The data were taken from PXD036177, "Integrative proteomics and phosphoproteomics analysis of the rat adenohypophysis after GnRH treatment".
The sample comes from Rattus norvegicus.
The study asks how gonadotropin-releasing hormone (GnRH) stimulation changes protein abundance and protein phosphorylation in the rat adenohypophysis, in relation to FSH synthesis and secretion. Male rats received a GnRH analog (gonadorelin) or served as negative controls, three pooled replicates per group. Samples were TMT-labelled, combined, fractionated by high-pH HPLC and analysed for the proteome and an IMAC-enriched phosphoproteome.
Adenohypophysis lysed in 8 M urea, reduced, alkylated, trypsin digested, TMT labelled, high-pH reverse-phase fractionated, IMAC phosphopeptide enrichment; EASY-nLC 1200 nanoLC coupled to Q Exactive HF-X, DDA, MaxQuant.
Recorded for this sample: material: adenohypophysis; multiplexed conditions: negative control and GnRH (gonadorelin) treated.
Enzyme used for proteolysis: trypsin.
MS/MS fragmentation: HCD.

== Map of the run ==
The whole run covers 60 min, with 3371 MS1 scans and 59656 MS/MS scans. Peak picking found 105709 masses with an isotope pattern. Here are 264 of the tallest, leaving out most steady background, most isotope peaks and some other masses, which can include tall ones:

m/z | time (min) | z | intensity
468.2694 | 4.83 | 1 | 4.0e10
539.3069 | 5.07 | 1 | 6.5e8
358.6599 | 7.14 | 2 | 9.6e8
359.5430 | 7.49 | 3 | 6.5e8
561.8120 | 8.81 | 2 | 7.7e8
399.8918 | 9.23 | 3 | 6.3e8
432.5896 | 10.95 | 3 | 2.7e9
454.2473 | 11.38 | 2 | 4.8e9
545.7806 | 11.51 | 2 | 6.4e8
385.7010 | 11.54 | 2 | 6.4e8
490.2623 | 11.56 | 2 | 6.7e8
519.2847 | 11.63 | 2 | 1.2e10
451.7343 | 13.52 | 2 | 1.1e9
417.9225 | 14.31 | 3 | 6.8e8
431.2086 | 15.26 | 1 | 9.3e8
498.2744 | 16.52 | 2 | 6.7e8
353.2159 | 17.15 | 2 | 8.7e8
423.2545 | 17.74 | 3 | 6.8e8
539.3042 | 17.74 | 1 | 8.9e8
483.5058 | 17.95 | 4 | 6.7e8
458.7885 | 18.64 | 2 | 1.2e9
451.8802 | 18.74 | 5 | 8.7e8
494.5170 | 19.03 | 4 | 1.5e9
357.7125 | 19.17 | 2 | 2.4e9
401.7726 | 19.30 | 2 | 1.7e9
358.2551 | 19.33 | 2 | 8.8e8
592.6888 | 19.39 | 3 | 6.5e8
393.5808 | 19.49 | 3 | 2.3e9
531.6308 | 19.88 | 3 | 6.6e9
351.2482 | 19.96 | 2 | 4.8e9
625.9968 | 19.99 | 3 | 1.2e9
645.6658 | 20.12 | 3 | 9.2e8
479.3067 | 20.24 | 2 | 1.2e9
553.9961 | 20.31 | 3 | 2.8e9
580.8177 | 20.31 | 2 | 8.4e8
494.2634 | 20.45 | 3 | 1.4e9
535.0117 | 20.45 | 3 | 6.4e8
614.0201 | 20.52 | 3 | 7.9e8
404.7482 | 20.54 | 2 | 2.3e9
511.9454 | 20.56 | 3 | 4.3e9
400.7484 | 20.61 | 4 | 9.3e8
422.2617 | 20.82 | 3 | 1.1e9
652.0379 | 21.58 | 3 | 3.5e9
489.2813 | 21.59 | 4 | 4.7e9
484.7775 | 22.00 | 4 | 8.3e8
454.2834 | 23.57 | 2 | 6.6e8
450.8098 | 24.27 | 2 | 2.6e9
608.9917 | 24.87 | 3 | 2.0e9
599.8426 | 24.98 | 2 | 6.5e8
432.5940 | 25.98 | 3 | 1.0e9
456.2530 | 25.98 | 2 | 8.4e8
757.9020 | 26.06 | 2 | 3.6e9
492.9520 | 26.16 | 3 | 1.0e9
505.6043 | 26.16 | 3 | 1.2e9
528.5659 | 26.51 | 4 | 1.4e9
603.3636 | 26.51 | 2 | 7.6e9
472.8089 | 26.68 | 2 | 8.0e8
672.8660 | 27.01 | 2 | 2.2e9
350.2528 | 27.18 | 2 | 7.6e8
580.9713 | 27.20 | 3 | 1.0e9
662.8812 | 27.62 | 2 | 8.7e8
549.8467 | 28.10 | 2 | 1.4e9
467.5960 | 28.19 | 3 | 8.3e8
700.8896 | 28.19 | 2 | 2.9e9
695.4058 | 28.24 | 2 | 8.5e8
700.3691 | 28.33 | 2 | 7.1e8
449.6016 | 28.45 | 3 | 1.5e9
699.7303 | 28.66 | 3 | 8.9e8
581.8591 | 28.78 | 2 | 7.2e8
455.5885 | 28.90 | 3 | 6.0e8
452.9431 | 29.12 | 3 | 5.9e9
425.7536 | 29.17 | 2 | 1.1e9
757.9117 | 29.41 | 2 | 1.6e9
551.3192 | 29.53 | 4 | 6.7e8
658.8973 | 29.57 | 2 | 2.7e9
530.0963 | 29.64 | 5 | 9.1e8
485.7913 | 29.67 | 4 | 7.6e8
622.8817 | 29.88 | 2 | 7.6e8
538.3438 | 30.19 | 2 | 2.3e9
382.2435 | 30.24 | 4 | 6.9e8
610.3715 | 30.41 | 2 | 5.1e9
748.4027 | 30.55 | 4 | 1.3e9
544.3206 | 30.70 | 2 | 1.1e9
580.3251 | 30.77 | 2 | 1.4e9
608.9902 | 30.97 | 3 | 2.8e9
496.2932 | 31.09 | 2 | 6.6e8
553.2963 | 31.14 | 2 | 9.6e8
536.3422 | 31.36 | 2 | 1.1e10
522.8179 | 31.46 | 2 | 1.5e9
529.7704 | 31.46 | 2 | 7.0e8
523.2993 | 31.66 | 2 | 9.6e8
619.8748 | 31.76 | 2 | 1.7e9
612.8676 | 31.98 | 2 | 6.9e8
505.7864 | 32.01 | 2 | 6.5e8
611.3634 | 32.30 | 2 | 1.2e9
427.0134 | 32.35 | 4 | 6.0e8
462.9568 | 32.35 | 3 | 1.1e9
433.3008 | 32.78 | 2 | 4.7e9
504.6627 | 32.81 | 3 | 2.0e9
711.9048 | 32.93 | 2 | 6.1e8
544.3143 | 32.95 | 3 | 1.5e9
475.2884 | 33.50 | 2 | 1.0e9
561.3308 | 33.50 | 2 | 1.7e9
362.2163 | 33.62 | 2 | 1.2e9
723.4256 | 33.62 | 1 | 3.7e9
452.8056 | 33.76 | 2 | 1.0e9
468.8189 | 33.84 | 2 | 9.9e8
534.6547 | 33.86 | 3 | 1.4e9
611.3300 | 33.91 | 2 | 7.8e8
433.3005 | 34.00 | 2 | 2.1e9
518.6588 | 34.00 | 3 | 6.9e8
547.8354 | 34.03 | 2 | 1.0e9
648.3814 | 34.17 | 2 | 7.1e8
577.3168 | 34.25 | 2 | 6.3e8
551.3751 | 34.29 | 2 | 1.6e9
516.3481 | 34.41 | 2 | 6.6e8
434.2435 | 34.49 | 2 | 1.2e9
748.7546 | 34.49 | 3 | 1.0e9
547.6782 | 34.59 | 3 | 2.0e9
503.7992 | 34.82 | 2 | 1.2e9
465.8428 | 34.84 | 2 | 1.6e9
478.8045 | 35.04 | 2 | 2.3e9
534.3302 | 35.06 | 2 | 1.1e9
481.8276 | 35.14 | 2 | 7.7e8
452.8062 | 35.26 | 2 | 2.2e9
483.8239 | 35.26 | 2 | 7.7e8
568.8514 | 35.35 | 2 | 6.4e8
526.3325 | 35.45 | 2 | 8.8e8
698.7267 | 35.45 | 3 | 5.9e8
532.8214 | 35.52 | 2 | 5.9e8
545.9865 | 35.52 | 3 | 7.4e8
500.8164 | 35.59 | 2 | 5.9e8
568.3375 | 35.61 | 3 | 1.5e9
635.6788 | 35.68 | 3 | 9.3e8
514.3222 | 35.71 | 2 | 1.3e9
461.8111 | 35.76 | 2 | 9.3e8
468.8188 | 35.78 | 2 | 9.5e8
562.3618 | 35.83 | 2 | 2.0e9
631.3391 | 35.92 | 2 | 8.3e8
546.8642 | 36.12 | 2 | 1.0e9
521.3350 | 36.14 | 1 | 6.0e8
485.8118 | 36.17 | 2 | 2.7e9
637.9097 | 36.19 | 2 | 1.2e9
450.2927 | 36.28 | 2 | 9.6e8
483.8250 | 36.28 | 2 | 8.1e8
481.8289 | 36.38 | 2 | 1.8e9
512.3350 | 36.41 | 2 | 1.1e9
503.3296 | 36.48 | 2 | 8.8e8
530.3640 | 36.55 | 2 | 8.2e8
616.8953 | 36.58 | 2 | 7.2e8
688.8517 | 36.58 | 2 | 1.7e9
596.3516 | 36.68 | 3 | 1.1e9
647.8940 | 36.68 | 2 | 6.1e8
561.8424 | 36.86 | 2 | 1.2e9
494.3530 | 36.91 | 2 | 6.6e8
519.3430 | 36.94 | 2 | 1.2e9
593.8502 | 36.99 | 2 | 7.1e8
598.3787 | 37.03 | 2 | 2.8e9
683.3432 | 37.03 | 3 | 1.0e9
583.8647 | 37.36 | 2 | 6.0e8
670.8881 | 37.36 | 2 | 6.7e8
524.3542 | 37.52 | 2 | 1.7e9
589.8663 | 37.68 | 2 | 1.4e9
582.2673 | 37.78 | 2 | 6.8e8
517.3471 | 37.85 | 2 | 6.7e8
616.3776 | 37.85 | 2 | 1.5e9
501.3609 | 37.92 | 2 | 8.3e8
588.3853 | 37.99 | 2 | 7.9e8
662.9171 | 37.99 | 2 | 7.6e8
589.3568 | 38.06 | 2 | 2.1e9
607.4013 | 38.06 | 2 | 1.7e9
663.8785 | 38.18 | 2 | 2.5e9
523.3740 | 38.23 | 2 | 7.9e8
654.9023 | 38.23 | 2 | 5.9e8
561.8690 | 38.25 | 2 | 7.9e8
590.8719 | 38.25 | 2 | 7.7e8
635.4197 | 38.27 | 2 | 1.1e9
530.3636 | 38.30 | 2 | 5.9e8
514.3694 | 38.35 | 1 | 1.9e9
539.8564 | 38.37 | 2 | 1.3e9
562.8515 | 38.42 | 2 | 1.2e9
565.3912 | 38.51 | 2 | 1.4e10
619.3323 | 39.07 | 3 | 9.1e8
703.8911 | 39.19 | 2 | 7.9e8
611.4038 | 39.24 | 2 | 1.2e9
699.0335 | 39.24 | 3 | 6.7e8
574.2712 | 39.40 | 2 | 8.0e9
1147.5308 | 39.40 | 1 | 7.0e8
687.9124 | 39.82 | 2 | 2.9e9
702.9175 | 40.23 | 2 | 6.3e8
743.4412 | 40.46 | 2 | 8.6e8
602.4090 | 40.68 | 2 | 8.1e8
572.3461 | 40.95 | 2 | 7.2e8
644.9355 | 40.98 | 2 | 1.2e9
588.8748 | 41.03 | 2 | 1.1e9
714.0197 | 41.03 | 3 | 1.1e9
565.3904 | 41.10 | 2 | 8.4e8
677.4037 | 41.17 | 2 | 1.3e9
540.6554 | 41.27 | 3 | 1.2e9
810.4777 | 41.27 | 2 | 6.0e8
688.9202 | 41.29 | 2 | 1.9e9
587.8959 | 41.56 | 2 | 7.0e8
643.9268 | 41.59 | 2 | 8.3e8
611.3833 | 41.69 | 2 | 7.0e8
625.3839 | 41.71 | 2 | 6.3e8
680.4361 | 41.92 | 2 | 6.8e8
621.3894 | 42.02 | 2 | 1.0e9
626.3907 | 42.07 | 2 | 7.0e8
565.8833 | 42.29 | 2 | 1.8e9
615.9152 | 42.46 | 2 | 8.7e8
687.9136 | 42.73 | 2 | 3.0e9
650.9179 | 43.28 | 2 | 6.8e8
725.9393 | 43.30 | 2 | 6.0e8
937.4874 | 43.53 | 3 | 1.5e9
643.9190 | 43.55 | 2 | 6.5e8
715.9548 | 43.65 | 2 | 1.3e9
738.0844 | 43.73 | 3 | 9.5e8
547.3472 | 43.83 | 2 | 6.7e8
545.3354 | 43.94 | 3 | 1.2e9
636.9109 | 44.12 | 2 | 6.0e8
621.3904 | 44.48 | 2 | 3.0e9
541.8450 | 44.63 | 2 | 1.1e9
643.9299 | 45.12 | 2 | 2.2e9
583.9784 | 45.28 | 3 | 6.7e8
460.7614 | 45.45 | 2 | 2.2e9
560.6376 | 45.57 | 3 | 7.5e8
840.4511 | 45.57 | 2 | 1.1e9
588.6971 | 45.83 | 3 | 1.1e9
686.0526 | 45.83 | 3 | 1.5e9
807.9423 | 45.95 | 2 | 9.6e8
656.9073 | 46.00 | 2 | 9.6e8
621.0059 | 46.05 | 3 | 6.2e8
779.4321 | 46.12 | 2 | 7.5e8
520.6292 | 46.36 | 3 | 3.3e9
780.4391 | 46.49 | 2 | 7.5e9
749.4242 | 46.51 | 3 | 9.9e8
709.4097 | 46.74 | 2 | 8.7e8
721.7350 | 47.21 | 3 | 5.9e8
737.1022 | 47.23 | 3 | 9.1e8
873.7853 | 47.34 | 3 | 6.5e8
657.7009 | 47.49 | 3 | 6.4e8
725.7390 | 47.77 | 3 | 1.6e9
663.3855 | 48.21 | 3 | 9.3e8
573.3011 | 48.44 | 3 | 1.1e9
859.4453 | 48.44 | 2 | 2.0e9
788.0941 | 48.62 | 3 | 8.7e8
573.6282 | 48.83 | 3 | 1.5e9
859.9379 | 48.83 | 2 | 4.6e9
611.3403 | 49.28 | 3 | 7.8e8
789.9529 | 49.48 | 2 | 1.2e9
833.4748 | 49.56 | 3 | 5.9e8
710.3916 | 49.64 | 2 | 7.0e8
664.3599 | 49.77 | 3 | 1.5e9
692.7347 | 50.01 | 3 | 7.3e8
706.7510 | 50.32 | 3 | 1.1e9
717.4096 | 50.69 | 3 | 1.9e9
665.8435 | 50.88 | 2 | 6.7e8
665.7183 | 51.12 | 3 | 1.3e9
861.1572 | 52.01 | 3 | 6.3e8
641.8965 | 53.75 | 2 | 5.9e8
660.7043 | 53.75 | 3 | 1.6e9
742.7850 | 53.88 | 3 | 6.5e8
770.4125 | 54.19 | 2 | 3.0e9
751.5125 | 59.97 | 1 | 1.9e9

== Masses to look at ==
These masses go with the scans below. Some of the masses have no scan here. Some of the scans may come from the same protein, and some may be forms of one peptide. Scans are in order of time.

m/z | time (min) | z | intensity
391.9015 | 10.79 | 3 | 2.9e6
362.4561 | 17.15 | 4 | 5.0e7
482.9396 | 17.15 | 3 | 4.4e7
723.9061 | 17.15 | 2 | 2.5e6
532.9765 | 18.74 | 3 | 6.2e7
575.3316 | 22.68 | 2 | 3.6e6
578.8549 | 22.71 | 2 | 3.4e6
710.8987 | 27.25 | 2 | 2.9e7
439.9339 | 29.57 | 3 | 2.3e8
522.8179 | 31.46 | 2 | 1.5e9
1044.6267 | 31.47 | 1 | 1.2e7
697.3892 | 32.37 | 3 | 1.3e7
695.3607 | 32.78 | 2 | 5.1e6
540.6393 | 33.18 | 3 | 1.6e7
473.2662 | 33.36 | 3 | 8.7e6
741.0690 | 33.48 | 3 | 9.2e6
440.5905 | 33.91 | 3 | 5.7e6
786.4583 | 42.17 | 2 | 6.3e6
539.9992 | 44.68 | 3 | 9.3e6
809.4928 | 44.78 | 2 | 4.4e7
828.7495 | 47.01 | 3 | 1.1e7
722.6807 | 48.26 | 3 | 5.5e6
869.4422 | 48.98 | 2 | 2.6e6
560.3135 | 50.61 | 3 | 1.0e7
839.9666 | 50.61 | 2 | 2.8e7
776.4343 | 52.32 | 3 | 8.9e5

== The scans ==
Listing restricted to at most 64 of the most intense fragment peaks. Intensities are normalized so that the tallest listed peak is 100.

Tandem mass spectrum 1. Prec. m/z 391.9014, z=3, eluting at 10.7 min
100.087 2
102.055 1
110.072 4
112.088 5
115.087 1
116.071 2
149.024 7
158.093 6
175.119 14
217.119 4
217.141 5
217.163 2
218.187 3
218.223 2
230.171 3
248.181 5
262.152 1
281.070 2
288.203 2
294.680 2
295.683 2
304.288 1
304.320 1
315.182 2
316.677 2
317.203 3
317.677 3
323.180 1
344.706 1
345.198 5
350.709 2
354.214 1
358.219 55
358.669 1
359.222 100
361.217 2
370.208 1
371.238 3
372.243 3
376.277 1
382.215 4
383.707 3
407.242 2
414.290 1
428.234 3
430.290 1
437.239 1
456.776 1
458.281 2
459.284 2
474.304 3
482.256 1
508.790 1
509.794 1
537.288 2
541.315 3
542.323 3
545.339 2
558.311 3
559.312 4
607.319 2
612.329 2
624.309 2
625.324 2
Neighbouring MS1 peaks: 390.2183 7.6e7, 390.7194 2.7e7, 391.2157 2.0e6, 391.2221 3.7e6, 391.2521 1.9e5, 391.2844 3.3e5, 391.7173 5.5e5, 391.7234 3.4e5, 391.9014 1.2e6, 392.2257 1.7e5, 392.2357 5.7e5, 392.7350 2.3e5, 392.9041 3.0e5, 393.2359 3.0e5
Proposed sequence: [+229.1629]-RNEALVSR (70%); else something unlisted (30%)
Source protein: Golgi membrane protein 1 (Golm1, A0ABK0M4C4), if the peptide is right
Explained peaks:
ion	m/z
imm. E	102.055
imm. R-NH3	112.088
y1-NH3	158.093
y1	175.119
cleaved tag	230.171
y2	262.152
b3(2+)	315.182
y3	361.217
b5(2+)	407.242
b6(2+)	456.776
y4	474.304
y5	545.339
b3-NH3	612.329

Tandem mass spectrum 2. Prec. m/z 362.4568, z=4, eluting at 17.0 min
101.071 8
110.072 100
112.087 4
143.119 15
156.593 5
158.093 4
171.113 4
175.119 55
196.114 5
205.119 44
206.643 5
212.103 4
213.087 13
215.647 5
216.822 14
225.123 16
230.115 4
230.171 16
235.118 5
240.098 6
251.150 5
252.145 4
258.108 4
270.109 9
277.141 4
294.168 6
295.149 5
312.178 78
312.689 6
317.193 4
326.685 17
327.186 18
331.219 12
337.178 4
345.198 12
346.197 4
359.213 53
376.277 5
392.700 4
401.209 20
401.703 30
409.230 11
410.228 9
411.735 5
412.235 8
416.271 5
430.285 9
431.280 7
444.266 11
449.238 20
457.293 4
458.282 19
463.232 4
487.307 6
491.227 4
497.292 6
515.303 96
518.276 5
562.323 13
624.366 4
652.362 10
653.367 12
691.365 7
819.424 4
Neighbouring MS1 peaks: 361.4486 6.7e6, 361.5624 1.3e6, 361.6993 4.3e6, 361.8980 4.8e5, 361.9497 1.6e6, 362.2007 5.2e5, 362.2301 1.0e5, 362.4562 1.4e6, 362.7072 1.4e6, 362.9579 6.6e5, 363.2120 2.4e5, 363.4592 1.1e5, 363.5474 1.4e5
Proposed sequence: [+229.1629]-EVGIQEIHHR (99%)
Source protein: Elongator complex protein 3 (Elp3, D4ACM1)
Explained peaks:
ion	m/z
imm. Q	101.071
imm. H	110.072
imm. R-NH3	112.087
int. GI-CO	143.119
y2(2+)	156.593
y1-NH3	158.093
int. GI	171.113
y1	175.119
y3(2+)	225.123
int. QE-CO	230.115
cleaved tag	230.171
int. QE-H2O	240.098
int. IH	251.150
int. QE	258.108
y2-H2O	294.168
y2-NH3	295.149
y2	312.178
a1	331.219
y5-H2O(2+)	337.178
b1	359.213
y6-H2O(2+)	401.209
y6-NH3(2+)	401.703
a2	430.285
y3	449.238
b2	458.282
a3	487.307
b3-H2O	497.292
b3	515.303
y4	562.323
y5	691.365
y6	819.424

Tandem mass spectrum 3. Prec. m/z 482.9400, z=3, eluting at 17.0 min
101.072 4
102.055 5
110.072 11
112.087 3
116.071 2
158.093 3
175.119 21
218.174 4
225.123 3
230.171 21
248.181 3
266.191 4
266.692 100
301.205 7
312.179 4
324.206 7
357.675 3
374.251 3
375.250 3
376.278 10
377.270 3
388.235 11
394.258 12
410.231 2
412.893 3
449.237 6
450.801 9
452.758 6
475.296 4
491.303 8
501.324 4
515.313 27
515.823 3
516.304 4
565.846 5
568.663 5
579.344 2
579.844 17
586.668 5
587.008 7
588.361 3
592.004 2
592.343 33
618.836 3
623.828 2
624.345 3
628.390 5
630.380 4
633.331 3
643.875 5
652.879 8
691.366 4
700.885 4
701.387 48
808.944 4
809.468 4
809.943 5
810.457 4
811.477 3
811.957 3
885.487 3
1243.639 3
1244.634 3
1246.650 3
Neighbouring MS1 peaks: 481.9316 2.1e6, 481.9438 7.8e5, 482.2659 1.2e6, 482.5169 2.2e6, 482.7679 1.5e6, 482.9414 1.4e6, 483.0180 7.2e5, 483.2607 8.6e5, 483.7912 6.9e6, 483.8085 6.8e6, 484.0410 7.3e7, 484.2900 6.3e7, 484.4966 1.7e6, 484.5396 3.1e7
The same neutral mass as scan 2, at another charge and at about the same time. Shared peaks include scan 2's y1, y2, y3, y3(2+) and y5.
Proposed sequence: [+229.1629]-EVGIQEIHHR (99%)
Source protein: Elongator complex protein 3 (Elp3, D4ACM1)
Explained peaks:
ion	m/z
imm. Q	101.072
imm. E	102.055
imm. H	110.072
imm. R-NH3	112.087
y1-NH3	158.093
y1	175.119
y3(2+)	225.123
cleaved tag	230.171
y2	312.179
y3	449.237
b4	628.390
y5	691.366
b6	885.487

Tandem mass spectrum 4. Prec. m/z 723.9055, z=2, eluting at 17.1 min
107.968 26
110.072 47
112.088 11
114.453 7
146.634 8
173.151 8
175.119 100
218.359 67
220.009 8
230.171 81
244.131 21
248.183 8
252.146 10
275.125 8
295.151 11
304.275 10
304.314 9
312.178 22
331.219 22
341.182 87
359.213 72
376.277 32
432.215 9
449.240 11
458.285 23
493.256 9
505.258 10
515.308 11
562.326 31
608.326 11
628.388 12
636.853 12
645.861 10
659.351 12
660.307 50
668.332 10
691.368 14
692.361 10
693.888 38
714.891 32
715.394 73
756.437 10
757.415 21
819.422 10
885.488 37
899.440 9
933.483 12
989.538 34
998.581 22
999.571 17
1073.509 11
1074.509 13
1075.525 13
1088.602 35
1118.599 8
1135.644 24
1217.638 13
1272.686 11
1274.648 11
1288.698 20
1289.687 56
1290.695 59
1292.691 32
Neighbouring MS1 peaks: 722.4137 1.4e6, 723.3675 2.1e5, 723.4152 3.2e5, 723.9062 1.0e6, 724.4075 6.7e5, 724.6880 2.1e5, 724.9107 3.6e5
The same neutral mass as scan 2, at another charge and at about the same time. Recurring here: that scan's b2, b3, y1, y2, y3, y4, y5 and y6.
Proposed sequence: [+229.1629]-EVGIQEIHHR (99%)
Source protein: Elongator complex protein 3 (Elp3, D4ACM1)
Explained peaks:
ion	m/z
imm. H	110.072
imm. R-NH3	112.088
y1	175.119
cleaved tag	230.171
int. HH	275.125
y2-NH3	295.151
y2	312.178
a1	331.219
b1	359.213
y3-NH3	432.215
y3	449.240
b2	458.285
b3	515.308
y4	562.326
b4	628.388
b9(2+)	636.853
y5	691.368
parent-H2O(2+)	714.891
parent-NH3(2+)	715.394
b5	756.437
y6	819.422
b6	885.488
y8	989.538
b7	998.581
y9	1088.602
b8-NH3	1118.599
b8	1135.644
b9	1272.686

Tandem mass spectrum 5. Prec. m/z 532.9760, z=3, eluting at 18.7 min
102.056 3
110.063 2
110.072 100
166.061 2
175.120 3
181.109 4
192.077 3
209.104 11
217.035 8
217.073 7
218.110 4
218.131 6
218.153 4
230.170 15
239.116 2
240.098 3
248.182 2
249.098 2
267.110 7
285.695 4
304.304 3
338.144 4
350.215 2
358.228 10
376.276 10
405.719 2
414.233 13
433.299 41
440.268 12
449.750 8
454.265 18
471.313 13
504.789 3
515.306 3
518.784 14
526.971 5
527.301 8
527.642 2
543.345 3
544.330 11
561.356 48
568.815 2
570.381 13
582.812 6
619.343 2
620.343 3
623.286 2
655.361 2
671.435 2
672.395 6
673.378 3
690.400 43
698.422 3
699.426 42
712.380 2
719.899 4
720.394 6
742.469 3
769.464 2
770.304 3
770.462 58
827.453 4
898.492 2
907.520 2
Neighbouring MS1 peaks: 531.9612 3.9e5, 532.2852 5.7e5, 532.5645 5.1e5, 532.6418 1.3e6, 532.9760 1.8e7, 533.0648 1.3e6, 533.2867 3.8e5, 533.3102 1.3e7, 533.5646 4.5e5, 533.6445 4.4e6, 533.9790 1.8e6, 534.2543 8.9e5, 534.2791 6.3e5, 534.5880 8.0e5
Proposed sequence: [+229.1629]-QLVEAHEQGK[+229.1629] (99%)
Source protein: Elongator complex protein 3 (Elp3, D4ACM1)
Explained peaks:
ion	m/z
imm. E	102.056
imm. H	110.072
int. AH-CO	181.109
int. AH	209.104
cleaved tag	230.170
int. HE-CO	239.116
int. HE-H2O	249.098
int. HE	267.110
int. EAH	338.144
b1	358.228
y1	376.276
y5-NH3(2+)	405.719
y5(2+)	414.233
y2	433.299
y6(2+)	449.750
b6(2+)	454.265
b2	471.313
b7(2+)	518.784
parent-H2O(3+)	526.971
parent-NH3(3+)	527.301
y3-H2O	543.345
y3-NH3	544.330
y3	561.356
b3	570.381
b8(2+)	582.812
y9(2+)	620.343
y4-H2O	672.395
y4-NH3	673.378
y4	690.400
b4	699.426
a5	742.469
b5	770.462
y5	827.453
y6	898.492
b6	907.520

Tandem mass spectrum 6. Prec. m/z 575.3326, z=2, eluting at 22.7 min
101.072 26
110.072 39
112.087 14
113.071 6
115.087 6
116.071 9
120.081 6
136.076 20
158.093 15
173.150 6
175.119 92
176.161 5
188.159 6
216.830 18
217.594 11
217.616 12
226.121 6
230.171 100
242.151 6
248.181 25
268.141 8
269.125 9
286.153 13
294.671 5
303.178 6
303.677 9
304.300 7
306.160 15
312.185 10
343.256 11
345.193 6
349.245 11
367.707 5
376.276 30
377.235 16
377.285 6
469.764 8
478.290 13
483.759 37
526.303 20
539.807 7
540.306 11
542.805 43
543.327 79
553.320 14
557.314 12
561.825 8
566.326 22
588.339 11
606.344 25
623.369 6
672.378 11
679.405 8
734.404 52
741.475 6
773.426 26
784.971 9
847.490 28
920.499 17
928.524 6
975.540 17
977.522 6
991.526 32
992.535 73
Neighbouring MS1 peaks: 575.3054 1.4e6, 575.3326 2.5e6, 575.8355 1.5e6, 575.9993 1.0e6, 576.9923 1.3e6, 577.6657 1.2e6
Proposed sequence: [+229.1629]-FTQQLQR (99%)
Source protein: Pseudouridylate synthase RPUSD4, mitochondrial (Rpusd4, Q4QQT0)
Explained peaks:
ion	m/z
imm. Q	101.072
imm. R-NH3	112.087
imm. F	120.081
y1-NH3	158.093
y1	175.119
cleaved tag	230.171
y2-NH3	286.153
y2	303.178
a1	349.245
b1	377.235
b2	478.290
parent-H2O(2+)	566.326
b3-H2O	588.339
b3	606.344
y5	672.378
b4	734.404
y6	773.426
b5	847.490
b6	975.540

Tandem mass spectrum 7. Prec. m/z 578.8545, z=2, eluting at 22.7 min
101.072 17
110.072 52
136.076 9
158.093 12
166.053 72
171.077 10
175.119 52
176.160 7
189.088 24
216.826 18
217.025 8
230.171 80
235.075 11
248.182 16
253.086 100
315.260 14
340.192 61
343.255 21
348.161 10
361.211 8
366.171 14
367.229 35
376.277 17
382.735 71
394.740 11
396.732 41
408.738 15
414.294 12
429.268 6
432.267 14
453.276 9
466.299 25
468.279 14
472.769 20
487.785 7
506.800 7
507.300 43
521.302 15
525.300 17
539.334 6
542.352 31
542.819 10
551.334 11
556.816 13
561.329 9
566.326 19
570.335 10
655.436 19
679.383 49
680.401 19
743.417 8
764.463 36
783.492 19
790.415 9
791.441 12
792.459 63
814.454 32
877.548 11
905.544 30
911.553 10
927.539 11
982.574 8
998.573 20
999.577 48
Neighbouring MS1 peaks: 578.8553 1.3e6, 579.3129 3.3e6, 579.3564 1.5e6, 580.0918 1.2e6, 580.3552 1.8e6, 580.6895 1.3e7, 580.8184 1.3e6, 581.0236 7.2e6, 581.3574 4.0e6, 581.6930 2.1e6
Proposed sequence: [+229.1629]-LAQIQQAR (99%)
Source protein: Double-stranded RNA-binding protein Staufen homolog 2 (Stau2, Q68SB1)
Explained peaks:
ion	m/z
imm. Q	101.072
y1-NH3	158.093
y1	175.119
cleaved tag	230.171
a1	315.260
b1	343.255
b2	414.294
b3	542.352
b4	655.436
y6	743.417
b5	783.492
y7	814.454
b6	911.553

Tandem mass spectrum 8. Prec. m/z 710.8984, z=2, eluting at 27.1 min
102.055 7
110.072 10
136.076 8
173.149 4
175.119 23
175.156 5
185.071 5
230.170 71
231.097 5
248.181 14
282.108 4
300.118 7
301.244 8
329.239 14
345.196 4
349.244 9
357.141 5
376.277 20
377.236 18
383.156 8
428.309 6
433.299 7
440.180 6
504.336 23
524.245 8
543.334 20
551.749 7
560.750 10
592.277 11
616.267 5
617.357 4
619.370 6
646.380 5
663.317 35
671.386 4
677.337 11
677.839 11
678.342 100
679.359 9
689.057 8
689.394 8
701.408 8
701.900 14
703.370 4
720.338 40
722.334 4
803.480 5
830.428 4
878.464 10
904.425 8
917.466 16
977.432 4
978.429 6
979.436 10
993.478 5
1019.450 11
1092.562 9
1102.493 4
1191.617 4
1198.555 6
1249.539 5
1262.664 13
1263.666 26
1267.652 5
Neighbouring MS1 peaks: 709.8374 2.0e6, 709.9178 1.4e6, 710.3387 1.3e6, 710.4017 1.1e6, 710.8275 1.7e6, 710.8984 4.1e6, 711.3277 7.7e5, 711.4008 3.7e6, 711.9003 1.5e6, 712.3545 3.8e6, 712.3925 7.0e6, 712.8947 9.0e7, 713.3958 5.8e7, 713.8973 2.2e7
Proposed sequence: [+229.1629]-VVDQMDQK[+229.1629] (99%)
Source protein: Polypeptide N-acetylgalactosaminyltransferase 11 (Galnt11, Q6P6V1)
Explained peaks:
ion	m/z
cleaved tag	230.170
a1	301.244
b1	329.239
y1	376.277
b2	428.309
y2	504.336
b3	543.334
y3	619.370
b4	671.386
parent-H2O(2+)	701.900
y5	878.464
b6	917.466
y6	993.478
y7	1092.562

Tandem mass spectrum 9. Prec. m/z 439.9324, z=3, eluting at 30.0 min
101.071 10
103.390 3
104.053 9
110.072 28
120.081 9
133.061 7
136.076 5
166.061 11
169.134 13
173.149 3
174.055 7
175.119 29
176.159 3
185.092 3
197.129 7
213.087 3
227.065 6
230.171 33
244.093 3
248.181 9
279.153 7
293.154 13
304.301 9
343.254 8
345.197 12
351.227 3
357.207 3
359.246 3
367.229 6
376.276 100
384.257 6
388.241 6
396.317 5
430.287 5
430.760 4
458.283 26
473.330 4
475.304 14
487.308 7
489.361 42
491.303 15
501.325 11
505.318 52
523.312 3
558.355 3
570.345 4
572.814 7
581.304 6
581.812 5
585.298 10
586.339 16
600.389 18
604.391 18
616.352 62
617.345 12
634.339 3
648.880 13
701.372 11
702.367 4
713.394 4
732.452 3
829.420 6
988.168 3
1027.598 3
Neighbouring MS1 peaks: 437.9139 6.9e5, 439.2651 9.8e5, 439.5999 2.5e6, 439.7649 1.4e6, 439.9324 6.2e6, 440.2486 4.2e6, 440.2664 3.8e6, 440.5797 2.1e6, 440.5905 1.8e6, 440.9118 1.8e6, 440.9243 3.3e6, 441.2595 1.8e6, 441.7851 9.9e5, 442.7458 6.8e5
Proposed sequence: [+229.1629]-DLQDQLK[+229.1629] (98%)
Source protein: Golgi membrane protein 1 (Golm1, A0ABK0M4C4)
Explained peaks:
ion	m/z
imm. Q	101.071
cleaved tag	230.171
b1	345.197
y1-NH3	359.246
y1	376.276
a2	430.287
y5(2+)	430.760
b2	458.283
y2	489.361
a3	558.355
b3	586.339
y3-NH3	600.389
b4	701.372
y4	732.452
b5	829.420

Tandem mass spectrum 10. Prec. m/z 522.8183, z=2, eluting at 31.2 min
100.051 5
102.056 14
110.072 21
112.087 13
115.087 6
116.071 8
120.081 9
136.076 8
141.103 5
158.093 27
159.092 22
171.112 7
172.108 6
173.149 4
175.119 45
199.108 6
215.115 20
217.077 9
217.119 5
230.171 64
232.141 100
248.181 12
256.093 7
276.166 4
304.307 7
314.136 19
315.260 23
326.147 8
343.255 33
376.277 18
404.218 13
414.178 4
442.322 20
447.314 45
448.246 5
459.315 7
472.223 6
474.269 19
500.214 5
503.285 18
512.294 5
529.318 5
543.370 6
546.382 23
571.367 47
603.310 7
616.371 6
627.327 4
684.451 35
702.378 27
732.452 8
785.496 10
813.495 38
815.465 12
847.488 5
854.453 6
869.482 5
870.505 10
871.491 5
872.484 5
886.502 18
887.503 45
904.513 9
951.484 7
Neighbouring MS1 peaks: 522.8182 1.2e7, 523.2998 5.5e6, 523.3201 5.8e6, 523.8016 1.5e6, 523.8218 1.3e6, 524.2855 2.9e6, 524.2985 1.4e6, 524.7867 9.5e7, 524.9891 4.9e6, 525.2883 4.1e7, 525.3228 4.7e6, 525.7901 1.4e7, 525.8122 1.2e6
Proposed sequence: [+229.1629]-IVELEGR (99%)
Source protein: Golgi membrane protein 1 (Golm1, A0ABK0M4C4)
Explained peaks:
ion	m/z
imm. E	102.056
imm. R-NH3	112.087
y1-NH3	158.093
y1	175.119
y2-NH3	215.115
cleaved tag	230.171
y2	232.141
a1	315.260
b1	343.255
b2	442.322
y4	474.269
a3	543.370
b3	571.367
y5	603.310
b4	684.451
y6	702.378
a5	785.496
b5	813.495

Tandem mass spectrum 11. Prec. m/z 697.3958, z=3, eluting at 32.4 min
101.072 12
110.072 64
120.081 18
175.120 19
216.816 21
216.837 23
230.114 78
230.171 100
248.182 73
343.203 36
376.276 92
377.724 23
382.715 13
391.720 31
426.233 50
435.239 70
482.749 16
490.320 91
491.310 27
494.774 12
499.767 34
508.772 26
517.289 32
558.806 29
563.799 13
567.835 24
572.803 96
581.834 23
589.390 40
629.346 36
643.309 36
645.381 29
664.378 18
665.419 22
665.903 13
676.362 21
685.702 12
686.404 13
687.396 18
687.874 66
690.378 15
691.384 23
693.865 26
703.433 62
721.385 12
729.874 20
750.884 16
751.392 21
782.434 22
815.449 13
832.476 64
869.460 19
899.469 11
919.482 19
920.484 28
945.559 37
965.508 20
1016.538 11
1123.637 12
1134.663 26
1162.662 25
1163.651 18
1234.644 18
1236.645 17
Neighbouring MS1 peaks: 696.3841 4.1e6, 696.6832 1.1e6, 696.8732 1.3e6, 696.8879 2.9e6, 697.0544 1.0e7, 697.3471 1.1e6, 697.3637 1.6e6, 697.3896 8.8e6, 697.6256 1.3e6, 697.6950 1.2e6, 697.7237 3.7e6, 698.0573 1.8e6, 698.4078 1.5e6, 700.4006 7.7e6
Proposed sequence: [+229.1629]-IQSSHSFQLENVNK[+229.1629] picked at isotope +1 (90%)
Source protein: Golgi membrane protein 1 (Golm1, A0ABK0M4C4)
Explained peaks:
ion	m/z
imm. Q	101.072
imm. H	110.072
imm. F	120.081
cleaved tag	230.171
y1	376.276
b5-H2O(2+)	382.715
b5(2+)	391.720
b6-H2O(2+)	426.233
b6(2+)	435.239
y2	490.320
b7-H2O(2+)	499.767
b7(2+)	508.772
b8-H2O(2+)	563.799
b8(2+)	572.803
y3	589.390
b9(2+)	629.346
b4	645.381
y4-NH3	686.404
parent-NH3(3+)	691.384
b10(2+)	693.865
y4	703.433
b11(2+)	750.884
b11(2+) iso1	751.392
b5	782.434
y5-NH3	815.449
y5	832.476
b6	869.460
y6	945.559
b7	1016.538

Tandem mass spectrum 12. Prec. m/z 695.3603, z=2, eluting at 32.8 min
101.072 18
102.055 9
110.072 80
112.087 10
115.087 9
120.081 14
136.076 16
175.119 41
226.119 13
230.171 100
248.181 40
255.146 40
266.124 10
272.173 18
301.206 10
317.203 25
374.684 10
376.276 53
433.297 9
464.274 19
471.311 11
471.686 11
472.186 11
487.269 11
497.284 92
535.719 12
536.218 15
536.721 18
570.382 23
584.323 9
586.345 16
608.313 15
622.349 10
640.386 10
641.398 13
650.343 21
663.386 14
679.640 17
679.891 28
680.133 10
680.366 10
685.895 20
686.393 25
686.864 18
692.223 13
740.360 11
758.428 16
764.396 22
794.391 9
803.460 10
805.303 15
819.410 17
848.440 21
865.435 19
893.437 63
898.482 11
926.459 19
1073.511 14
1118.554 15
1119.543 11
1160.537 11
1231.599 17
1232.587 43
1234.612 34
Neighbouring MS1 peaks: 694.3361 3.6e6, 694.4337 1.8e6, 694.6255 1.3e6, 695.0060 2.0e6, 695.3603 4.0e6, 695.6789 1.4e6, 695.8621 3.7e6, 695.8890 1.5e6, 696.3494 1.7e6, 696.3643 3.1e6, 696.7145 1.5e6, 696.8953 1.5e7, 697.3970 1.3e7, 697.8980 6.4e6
Proposed sequence: [+229.1629]-SFWNEPQPR (99%)
Source protein: Nipsnap homolog 1 (Nipsnap1, A0A8I6ALY8)
Explained peaks:
ion	m/z
imm. Q	101.072
imm. E	102.055
imm. R-NH3	112.087
imm. F	120.081
y1	175.119
cleaved tag	230.171
y2-NH3	255.146
y2	272.173
b1	317.203
b2	464.274
y4	497.284
y5-H2O	608.313
a3	622.349
b3	650.343
y6	740.360
b4	764.396
b5	893.437
y7	926.459
y8	1073.511
b7	1118.554

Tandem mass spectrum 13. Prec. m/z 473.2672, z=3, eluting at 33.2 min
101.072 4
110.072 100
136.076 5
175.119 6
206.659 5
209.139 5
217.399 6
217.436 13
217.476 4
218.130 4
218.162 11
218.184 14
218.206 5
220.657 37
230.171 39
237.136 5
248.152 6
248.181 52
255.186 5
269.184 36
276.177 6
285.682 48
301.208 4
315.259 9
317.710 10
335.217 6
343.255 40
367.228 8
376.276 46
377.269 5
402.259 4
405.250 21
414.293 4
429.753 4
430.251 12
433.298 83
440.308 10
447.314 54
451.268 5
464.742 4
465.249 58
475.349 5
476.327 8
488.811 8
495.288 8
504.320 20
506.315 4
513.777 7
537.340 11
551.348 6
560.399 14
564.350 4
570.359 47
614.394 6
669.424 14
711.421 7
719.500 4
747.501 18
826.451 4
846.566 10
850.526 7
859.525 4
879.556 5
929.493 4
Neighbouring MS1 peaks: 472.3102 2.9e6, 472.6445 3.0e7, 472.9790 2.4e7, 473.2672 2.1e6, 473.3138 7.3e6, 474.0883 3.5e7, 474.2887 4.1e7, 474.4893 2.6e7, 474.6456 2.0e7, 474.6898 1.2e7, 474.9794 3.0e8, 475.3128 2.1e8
Proposed sequence: [+229.1629]-HQPDFIYLR (60%); else something unlisted (40%)
Source protein: Electroneutral sodium bicarbonate exchanger 1 (Slc4a8, Q6RVG2) (or a close relative), if the peptide is right
Explained peaks:
ion	m/z
imm. Q	101.072
imm. H	110.072
imm. Y	136.076
y1	175.119
cleaved tag	230.171
b2(2+)	248.152
b1	367.228
y3	451.268
b2	495.288
y4	564.350
y5	711.421
y6	826.451
Looks chimeric with: [+229.1629]-IPPPLVHGK[+229.1629] (3+, m/z 472.64): y1 376.276, y2 433.298, b2 440.308, y3 570.359, y4 669.424, b5 747.501, b6 846.566

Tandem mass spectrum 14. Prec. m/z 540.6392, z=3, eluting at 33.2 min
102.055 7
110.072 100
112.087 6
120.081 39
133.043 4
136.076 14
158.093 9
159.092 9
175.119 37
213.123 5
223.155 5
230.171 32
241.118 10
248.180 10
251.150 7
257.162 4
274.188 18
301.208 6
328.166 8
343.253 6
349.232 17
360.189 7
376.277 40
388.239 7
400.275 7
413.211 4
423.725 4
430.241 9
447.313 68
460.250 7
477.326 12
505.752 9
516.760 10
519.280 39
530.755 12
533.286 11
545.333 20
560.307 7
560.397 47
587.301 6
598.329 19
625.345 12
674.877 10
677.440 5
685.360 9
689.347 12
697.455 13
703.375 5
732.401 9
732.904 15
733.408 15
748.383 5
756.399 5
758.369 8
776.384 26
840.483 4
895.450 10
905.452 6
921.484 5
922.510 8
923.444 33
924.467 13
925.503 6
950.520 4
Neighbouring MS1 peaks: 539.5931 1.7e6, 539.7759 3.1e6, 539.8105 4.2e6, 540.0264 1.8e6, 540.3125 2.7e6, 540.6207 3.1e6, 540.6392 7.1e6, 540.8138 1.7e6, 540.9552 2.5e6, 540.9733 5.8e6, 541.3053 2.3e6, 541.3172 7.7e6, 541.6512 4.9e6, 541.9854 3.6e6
Proposed sequence: [+229.1629]-AVC[+57.0215]ESFHLAK[+229.1629] (99%)
Source protein: Elongator complex protein 3 (Elp3, D4ACM1)
Explained peaks:
ion	m/z
imm. E	102.055
imm. H	110.072
imm. F	120.081
imm. C(cam)	133.043
int. HL-CO	223.155
cleaved tag	230.171
int. HL	251.150
b1	301.208
y4(2+)	349.232
y1	376.277
b2	400.275
y2	447.313
b7(2+)	530.755
b3	560.307
y3	560.397
b8(2+)	587.301
b4	689.347
y4	697.455
a5	748.383
b5-H2O	758.369
b5	776.384
a6	895.450
b6	923.444

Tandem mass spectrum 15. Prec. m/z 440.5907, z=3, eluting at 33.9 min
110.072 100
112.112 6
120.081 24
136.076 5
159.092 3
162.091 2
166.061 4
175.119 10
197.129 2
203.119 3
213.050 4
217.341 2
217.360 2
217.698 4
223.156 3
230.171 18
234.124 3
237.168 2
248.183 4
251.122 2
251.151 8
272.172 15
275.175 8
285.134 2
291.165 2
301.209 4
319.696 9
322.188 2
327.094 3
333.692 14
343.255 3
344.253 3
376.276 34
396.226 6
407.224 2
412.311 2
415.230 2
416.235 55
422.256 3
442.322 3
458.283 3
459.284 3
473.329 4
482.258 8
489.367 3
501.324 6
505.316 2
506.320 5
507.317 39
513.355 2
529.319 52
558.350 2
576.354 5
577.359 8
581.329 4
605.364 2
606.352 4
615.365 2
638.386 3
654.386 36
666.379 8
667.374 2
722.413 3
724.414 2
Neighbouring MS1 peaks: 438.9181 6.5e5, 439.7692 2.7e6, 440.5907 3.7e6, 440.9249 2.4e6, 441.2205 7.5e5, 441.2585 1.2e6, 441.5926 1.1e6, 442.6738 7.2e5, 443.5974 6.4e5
Proposed sequence: [+229.1629]-ADLHFMK[+229.1629] (99%)
Source protein: Electroneutral sodium bicarbonate exchanger 1 (Slc4a8, Q6RVG2)
Explained peaks:
ion	m/z
imm. H	110.072
imm. F	120.081
int. LH-CO	223.156
cleaved tag	230.171
int. LH	251.151
int. HF	285.134
b1	301.209
b4(2+)	333.692
y1	376.276
y4(2+)	396.226
b5(2+)	407.224
b2	416.235
a3	501.324
y2	507.317
b3	529.319
a4	638.386
y3	654.386
b4	666.379

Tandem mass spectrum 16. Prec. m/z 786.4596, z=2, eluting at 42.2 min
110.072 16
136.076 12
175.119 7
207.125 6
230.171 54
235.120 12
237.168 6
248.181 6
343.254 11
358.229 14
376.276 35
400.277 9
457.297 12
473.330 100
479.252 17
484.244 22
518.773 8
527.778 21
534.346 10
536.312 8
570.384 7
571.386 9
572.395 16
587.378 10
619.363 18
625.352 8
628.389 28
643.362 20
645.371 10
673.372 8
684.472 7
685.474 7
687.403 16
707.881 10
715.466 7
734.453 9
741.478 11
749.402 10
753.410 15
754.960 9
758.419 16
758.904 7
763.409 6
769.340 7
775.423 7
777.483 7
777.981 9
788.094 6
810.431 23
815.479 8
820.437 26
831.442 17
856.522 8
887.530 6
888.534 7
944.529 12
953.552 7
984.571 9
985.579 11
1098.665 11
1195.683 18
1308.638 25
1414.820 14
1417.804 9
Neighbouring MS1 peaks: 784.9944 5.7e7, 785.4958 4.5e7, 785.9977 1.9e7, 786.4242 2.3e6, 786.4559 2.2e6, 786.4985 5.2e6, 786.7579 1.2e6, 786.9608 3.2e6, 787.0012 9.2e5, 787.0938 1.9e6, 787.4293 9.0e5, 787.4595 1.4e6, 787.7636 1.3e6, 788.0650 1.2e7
Proposed sequence: [+229.1629]-GIIDLPDGGEK[+229.1629] (99%)
Source protein: Golgi membrane protein 1 (Golm1, A0ABK0M4C4)
Explained peaks:
ion	m/z
cleaved tag	230.171
y1	376.276
b2	400.277
y4	619.363
b4	628.389
y10(2+)	643.362
b5	741.478
y6	831.442
y7	944.529
b7	953.552

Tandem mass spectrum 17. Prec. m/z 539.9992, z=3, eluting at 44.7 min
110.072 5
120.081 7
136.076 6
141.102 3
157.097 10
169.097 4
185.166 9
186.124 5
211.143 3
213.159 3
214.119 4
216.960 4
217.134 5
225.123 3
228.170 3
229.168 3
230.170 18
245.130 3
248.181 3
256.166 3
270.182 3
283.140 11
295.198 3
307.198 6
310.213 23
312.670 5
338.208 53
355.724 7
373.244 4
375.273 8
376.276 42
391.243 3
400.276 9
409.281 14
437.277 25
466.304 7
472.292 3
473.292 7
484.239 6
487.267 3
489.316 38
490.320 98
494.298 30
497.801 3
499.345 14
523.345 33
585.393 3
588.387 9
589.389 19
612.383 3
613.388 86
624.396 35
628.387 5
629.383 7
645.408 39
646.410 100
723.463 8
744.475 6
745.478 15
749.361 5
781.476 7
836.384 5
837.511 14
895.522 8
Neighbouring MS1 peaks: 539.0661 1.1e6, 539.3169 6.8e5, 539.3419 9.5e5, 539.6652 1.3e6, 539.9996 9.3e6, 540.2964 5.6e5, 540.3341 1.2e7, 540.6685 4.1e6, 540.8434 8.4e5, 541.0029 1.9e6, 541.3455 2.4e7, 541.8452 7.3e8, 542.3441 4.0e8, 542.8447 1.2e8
Proposed sequence: [+229.1629]-GLVNPANVTFK[+229.1629] (99%)
Source protein: Acyl-protein thioesterase 1 (Lypla1, P70470)
Explained peaks:
ion	m/z
imm. F	120.081
cleaved tag	230.170
int. NPA	283.140
y1	376.276
b2	400.276
y7-H2O(2+)	494.298
b3	499.345
y2	523.345
a4	585.393
b4	613.388
y3	624.396
y4	723.463
b6	781.476
y5	837.511
b7	895.522

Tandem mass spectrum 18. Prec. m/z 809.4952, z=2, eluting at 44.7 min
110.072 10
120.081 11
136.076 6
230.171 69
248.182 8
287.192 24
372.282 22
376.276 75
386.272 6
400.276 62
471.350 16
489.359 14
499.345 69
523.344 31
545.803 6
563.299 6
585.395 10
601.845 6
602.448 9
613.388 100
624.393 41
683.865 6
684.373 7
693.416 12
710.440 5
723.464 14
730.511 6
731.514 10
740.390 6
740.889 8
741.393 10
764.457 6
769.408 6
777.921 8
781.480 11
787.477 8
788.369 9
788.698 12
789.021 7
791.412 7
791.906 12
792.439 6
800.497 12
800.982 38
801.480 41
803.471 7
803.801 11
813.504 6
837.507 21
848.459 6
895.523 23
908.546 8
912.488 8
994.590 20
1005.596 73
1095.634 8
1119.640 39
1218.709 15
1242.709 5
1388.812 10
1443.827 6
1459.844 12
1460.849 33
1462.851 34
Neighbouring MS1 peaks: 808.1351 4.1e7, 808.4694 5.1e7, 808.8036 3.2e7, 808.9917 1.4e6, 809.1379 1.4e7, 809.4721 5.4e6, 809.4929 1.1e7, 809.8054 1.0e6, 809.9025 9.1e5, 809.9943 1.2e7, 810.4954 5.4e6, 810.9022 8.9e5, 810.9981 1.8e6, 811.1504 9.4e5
Same neutral mass as scan 17, in a different charge state and at about the same time. The peaks in common include that scan's b4, b6, b7, y1, y2, y3, y4 and y5.
Proposed sequence: [+229.1629]-GLVNPANVTFK[+229.1629] (99%)
Source protein: Acyl-protein thioesterase 1 (Lypla1, P70470)
Explained peaks:
ion	m/z
imm. F	120.081
cleaved tag	230.171
b1	287.192
a2	372.282
y1	376.276
b2	400.276
a3	471.350
b3	499.345
y2	523.344
a4	585.395
b4	613.388
y3	624.393
b5-NH3	693.416
b5	710.440
y4	723.464
b6-NH3	764.457
b6	781.480
parent-NH3(2+)	800.982
parent-NH3(2+) iso1	801.480
y5	837.507
b7	895.523
y6	908.546
b8	994.590
y7	1005.596
b9	1095.634
y8	1119.640
y9	1218.709
b10	1242.709

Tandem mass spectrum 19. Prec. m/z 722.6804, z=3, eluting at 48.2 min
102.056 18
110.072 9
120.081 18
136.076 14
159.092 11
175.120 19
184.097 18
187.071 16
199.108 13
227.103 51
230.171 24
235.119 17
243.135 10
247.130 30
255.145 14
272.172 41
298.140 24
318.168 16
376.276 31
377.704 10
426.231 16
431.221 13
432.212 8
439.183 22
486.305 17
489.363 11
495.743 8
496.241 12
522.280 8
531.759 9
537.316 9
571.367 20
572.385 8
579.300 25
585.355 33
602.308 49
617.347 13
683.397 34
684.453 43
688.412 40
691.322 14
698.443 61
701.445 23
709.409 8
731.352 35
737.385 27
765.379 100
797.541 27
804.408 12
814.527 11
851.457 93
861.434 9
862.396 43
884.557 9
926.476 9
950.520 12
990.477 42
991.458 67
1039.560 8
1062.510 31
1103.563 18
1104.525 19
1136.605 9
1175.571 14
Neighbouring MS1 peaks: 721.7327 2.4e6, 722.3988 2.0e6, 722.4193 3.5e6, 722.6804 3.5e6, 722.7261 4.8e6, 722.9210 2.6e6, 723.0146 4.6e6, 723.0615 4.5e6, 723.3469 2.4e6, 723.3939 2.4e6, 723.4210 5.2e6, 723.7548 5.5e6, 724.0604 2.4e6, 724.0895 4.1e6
Proposed sequence: [+229.1629]-YEGWPEALEMEGC[+57.0215]IPR (99%)
Source protein: FAM3 metabolism regulating signaling molecule A (Fam3a, A0A0G2JYZ3)
Explained peaks:
ion	m/z
imm. E	102.056
imm. Y	136.076
imm. W	159.092
y1	175.120
cleaved tag	230.171
y2-NH3	255.145
y2	272.172
int. PEA	298.140
b2	522.280
b3	579.300
y5	602.308
y6	731.352
a4	737.385
b4	765.379
y7	862.396
b7	1062.510
y9	1104.525

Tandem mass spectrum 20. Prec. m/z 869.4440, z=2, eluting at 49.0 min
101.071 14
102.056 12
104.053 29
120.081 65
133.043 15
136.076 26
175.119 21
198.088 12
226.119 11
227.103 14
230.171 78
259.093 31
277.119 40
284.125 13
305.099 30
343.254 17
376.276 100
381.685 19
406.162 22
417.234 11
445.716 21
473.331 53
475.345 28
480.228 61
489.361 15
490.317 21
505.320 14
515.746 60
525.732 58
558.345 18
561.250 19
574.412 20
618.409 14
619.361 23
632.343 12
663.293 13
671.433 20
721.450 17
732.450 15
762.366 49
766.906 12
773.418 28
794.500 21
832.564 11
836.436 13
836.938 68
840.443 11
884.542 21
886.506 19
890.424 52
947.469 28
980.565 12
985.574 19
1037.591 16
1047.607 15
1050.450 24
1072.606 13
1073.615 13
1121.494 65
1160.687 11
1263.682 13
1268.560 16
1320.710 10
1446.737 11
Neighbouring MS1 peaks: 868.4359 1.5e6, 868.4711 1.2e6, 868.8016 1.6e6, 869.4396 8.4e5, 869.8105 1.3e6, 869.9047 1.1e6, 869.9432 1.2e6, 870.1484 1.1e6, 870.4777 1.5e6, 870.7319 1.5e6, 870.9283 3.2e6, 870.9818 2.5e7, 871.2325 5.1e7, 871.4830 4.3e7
Proposed sequence: [+42.0106]-MMLGPEGGEGYVVK[+229.1629] (99%)
Source protein: Heterogeneous nuclear ribonucleoprotein F (Hnrnpf, Q794E4)
Explained peaks:
ion	m/z
imm. E	102.056
imm. M	104.053
imm. Y	136.076
cleaved tag	230.171
b2	305.099
y1	376.276
y2	475.345
y3	574.412
y10(2+)	632.343
y5	794.500
y7	980.565
y8	1037.591
y10	1263.682
y11	1320.710
Looks chimeric with: [+229.1629]-AMLNNLVSPGSGQMELLENK[+229.1629] (3+, m/z 868.47): y2 490.317, y3 619.361, y4 732.450, b5 773.418, b6 886.506, b7 985.574, b8 1072.606

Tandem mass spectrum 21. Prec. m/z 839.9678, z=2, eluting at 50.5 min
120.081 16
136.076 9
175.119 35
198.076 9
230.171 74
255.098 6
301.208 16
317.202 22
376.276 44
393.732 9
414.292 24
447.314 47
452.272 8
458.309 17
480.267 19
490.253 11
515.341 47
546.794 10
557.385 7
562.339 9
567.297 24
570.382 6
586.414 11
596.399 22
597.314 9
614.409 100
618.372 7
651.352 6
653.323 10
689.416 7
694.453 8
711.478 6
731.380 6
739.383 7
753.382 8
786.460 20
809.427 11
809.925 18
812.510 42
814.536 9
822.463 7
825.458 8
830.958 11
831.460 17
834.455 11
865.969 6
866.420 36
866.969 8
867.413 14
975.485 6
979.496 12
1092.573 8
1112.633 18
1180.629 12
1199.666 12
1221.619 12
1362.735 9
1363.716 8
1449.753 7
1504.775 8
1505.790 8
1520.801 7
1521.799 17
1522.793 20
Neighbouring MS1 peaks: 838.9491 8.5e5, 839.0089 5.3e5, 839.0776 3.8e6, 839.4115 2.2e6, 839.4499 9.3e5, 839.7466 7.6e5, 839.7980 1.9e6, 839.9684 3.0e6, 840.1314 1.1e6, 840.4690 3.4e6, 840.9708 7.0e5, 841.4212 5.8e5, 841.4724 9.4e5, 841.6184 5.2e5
Proposed sequence: [+229.1629]-SYSPSDLIELVAR (99%)
Source protein: Elongator complex protein 3 (Elp3, D4ACM1)
Explained peaks:
ion	m/z
imm. Y	136.076
y1	175.119
cleaved tag	230.171
b1	317.202
a2	452.272
y4	458.309
b2	480.267
b3	567.297
parent-H2O(2+)	830.958
parent-NH3(2+)	831.460
b6	866.420
b7	979.496
b8	1092.573
y10	1112.633
y11	1199.666
b9	1221.619
y12	1362.735

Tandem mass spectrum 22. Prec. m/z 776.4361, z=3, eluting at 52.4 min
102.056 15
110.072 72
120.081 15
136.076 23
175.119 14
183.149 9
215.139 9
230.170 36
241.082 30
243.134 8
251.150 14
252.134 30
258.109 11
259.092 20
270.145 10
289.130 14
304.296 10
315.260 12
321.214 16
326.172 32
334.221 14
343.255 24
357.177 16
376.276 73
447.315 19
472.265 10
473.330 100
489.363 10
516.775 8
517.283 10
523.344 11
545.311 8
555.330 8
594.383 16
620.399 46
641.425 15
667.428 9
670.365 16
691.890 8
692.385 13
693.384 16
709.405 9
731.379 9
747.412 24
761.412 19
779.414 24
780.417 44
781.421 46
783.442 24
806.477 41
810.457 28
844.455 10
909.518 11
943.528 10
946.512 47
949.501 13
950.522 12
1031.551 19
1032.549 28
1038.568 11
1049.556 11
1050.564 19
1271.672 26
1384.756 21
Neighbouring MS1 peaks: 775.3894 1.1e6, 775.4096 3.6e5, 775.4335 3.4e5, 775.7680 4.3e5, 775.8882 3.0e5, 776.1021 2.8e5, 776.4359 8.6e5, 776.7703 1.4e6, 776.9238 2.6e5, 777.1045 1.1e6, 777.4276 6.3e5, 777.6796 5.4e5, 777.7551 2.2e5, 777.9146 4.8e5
Proposed sequence: [+229.1629]-LPDDIYPIDLHWFPK[+229.1629] (99%)
Source protein: Intraflagellar transport protein 80 homolog (Ift80, Q66HB3)
Explained peaks:
ion	m/z
imm. H	110.072
imm. F	120.081
imm. Y	136.076
cleaved tag	230.170
int. LH	251.150
a1	315.260
int. PID	326.172
b1	343.255
y1	376.276
y5(2+)	472.265
y2	473.330
b3	555.330
y3	620.399
b4	670.365
b11(2+)	761.412
b5	783.442
y4	806.477
y5	943.528
b6	946.512
b9	1271.672
b10	1384.756

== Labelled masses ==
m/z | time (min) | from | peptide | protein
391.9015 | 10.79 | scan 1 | [+229.1629]-RNEALVSR (uncertain) | Golm1, if the peptide is right
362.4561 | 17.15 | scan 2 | [+229.1629]-EVGIQEIHHR | Elp3
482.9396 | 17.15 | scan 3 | [+229.1629]-EVGIQEIHHR | Elp3
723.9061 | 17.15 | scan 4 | [+229.1629]-EVGIQEIHHR | Elp3
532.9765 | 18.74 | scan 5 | [+229.1629]-QLVEAHEQGK[+229.1629] | Elp3
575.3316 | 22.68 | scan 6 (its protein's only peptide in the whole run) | [+229.1629]-FTQQLQR | Rpusd4 (rests on one peptide)
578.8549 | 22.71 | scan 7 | [+229.1629]-LAQIQQAR | Stau2
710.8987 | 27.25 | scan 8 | [+229.1629]-VVDQMDQK[+229.1629] | Galnt11
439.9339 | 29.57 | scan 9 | [+229.1629]-DLQDQLK[+229.1629] | Golm1
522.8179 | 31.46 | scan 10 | [+229.1629]-IVELEGR | Golm1
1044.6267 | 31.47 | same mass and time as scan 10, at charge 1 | [+229.1629]-IVELEGR | Golm1
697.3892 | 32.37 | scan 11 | [+229.1629]-IQSSHSFQLENVNK[+229.1629] picked at isotope +1 | Golm1
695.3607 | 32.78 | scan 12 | [+229.1629]-SFWNEPQPR | Nipsnap1
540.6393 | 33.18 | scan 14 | [+229.1629]-AVC[+57.0215]ESFHLAK[+229.1629] | Elp3
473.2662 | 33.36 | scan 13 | [+229.1629]-HQPDFIYLR (uncertain) | Slc4a8 (or a close relative), if the peptide is right
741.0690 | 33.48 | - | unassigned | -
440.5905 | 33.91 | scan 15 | [+229.1629]-ADLHFMK[+229.1629] | Slc4a8
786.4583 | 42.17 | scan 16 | [+229.1629]-GIIDLPDGGEK[+229.1629] | Golm1
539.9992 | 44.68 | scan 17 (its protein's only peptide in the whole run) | [+229.1629]-GLVNPANVTFK[+229.1629] | Lypla1 (rests on one peptide)
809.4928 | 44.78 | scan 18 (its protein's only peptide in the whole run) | [+229.1629]-GLVNPANVTFK[+229.1629] | Lypla1 (rests on one peptide)
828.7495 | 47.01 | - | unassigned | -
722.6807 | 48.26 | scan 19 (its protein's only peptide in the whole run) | [+229.1629]-YEGWPEALEMEGC[+57.0215]IPR | Fam3a (rests on one peptide)
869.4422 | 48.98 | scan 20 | [+42.0106]-MMLGPEGGEGYVVK[+229.1629] | Hnrnpf
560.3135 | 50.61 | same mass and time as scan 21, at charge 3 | [+229.1629]-SYSPSDLIELVAR | Elp3
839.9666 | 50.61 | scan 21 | [+229.1629]-SYSPSDLIELVAR | Elp3
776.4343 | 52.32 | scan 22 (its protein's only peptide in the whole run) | [+229.1629]-LPDDIYPIDLHWFPK[+229.1629] | Ift80 (rests on one peptide)

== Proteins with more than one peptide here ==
- Scans 2, 3, 4, 5, 14 and 21: 4 peptides of Elongator complex protein 3 (Elp3, D4ACM1). These scans cover residues 25-34, 273-282, 346-358 and 412-421 of its 554 residues.
- Scans 9, 10, 11 and 16: 4 peptides of Golgi membrane protein 1 (Golm1, A0ABK0M4C4). These scans cover residues 122-128, 160-173, 195-201 and 533-543 of its 559 residues. Scan 1 may belong here too.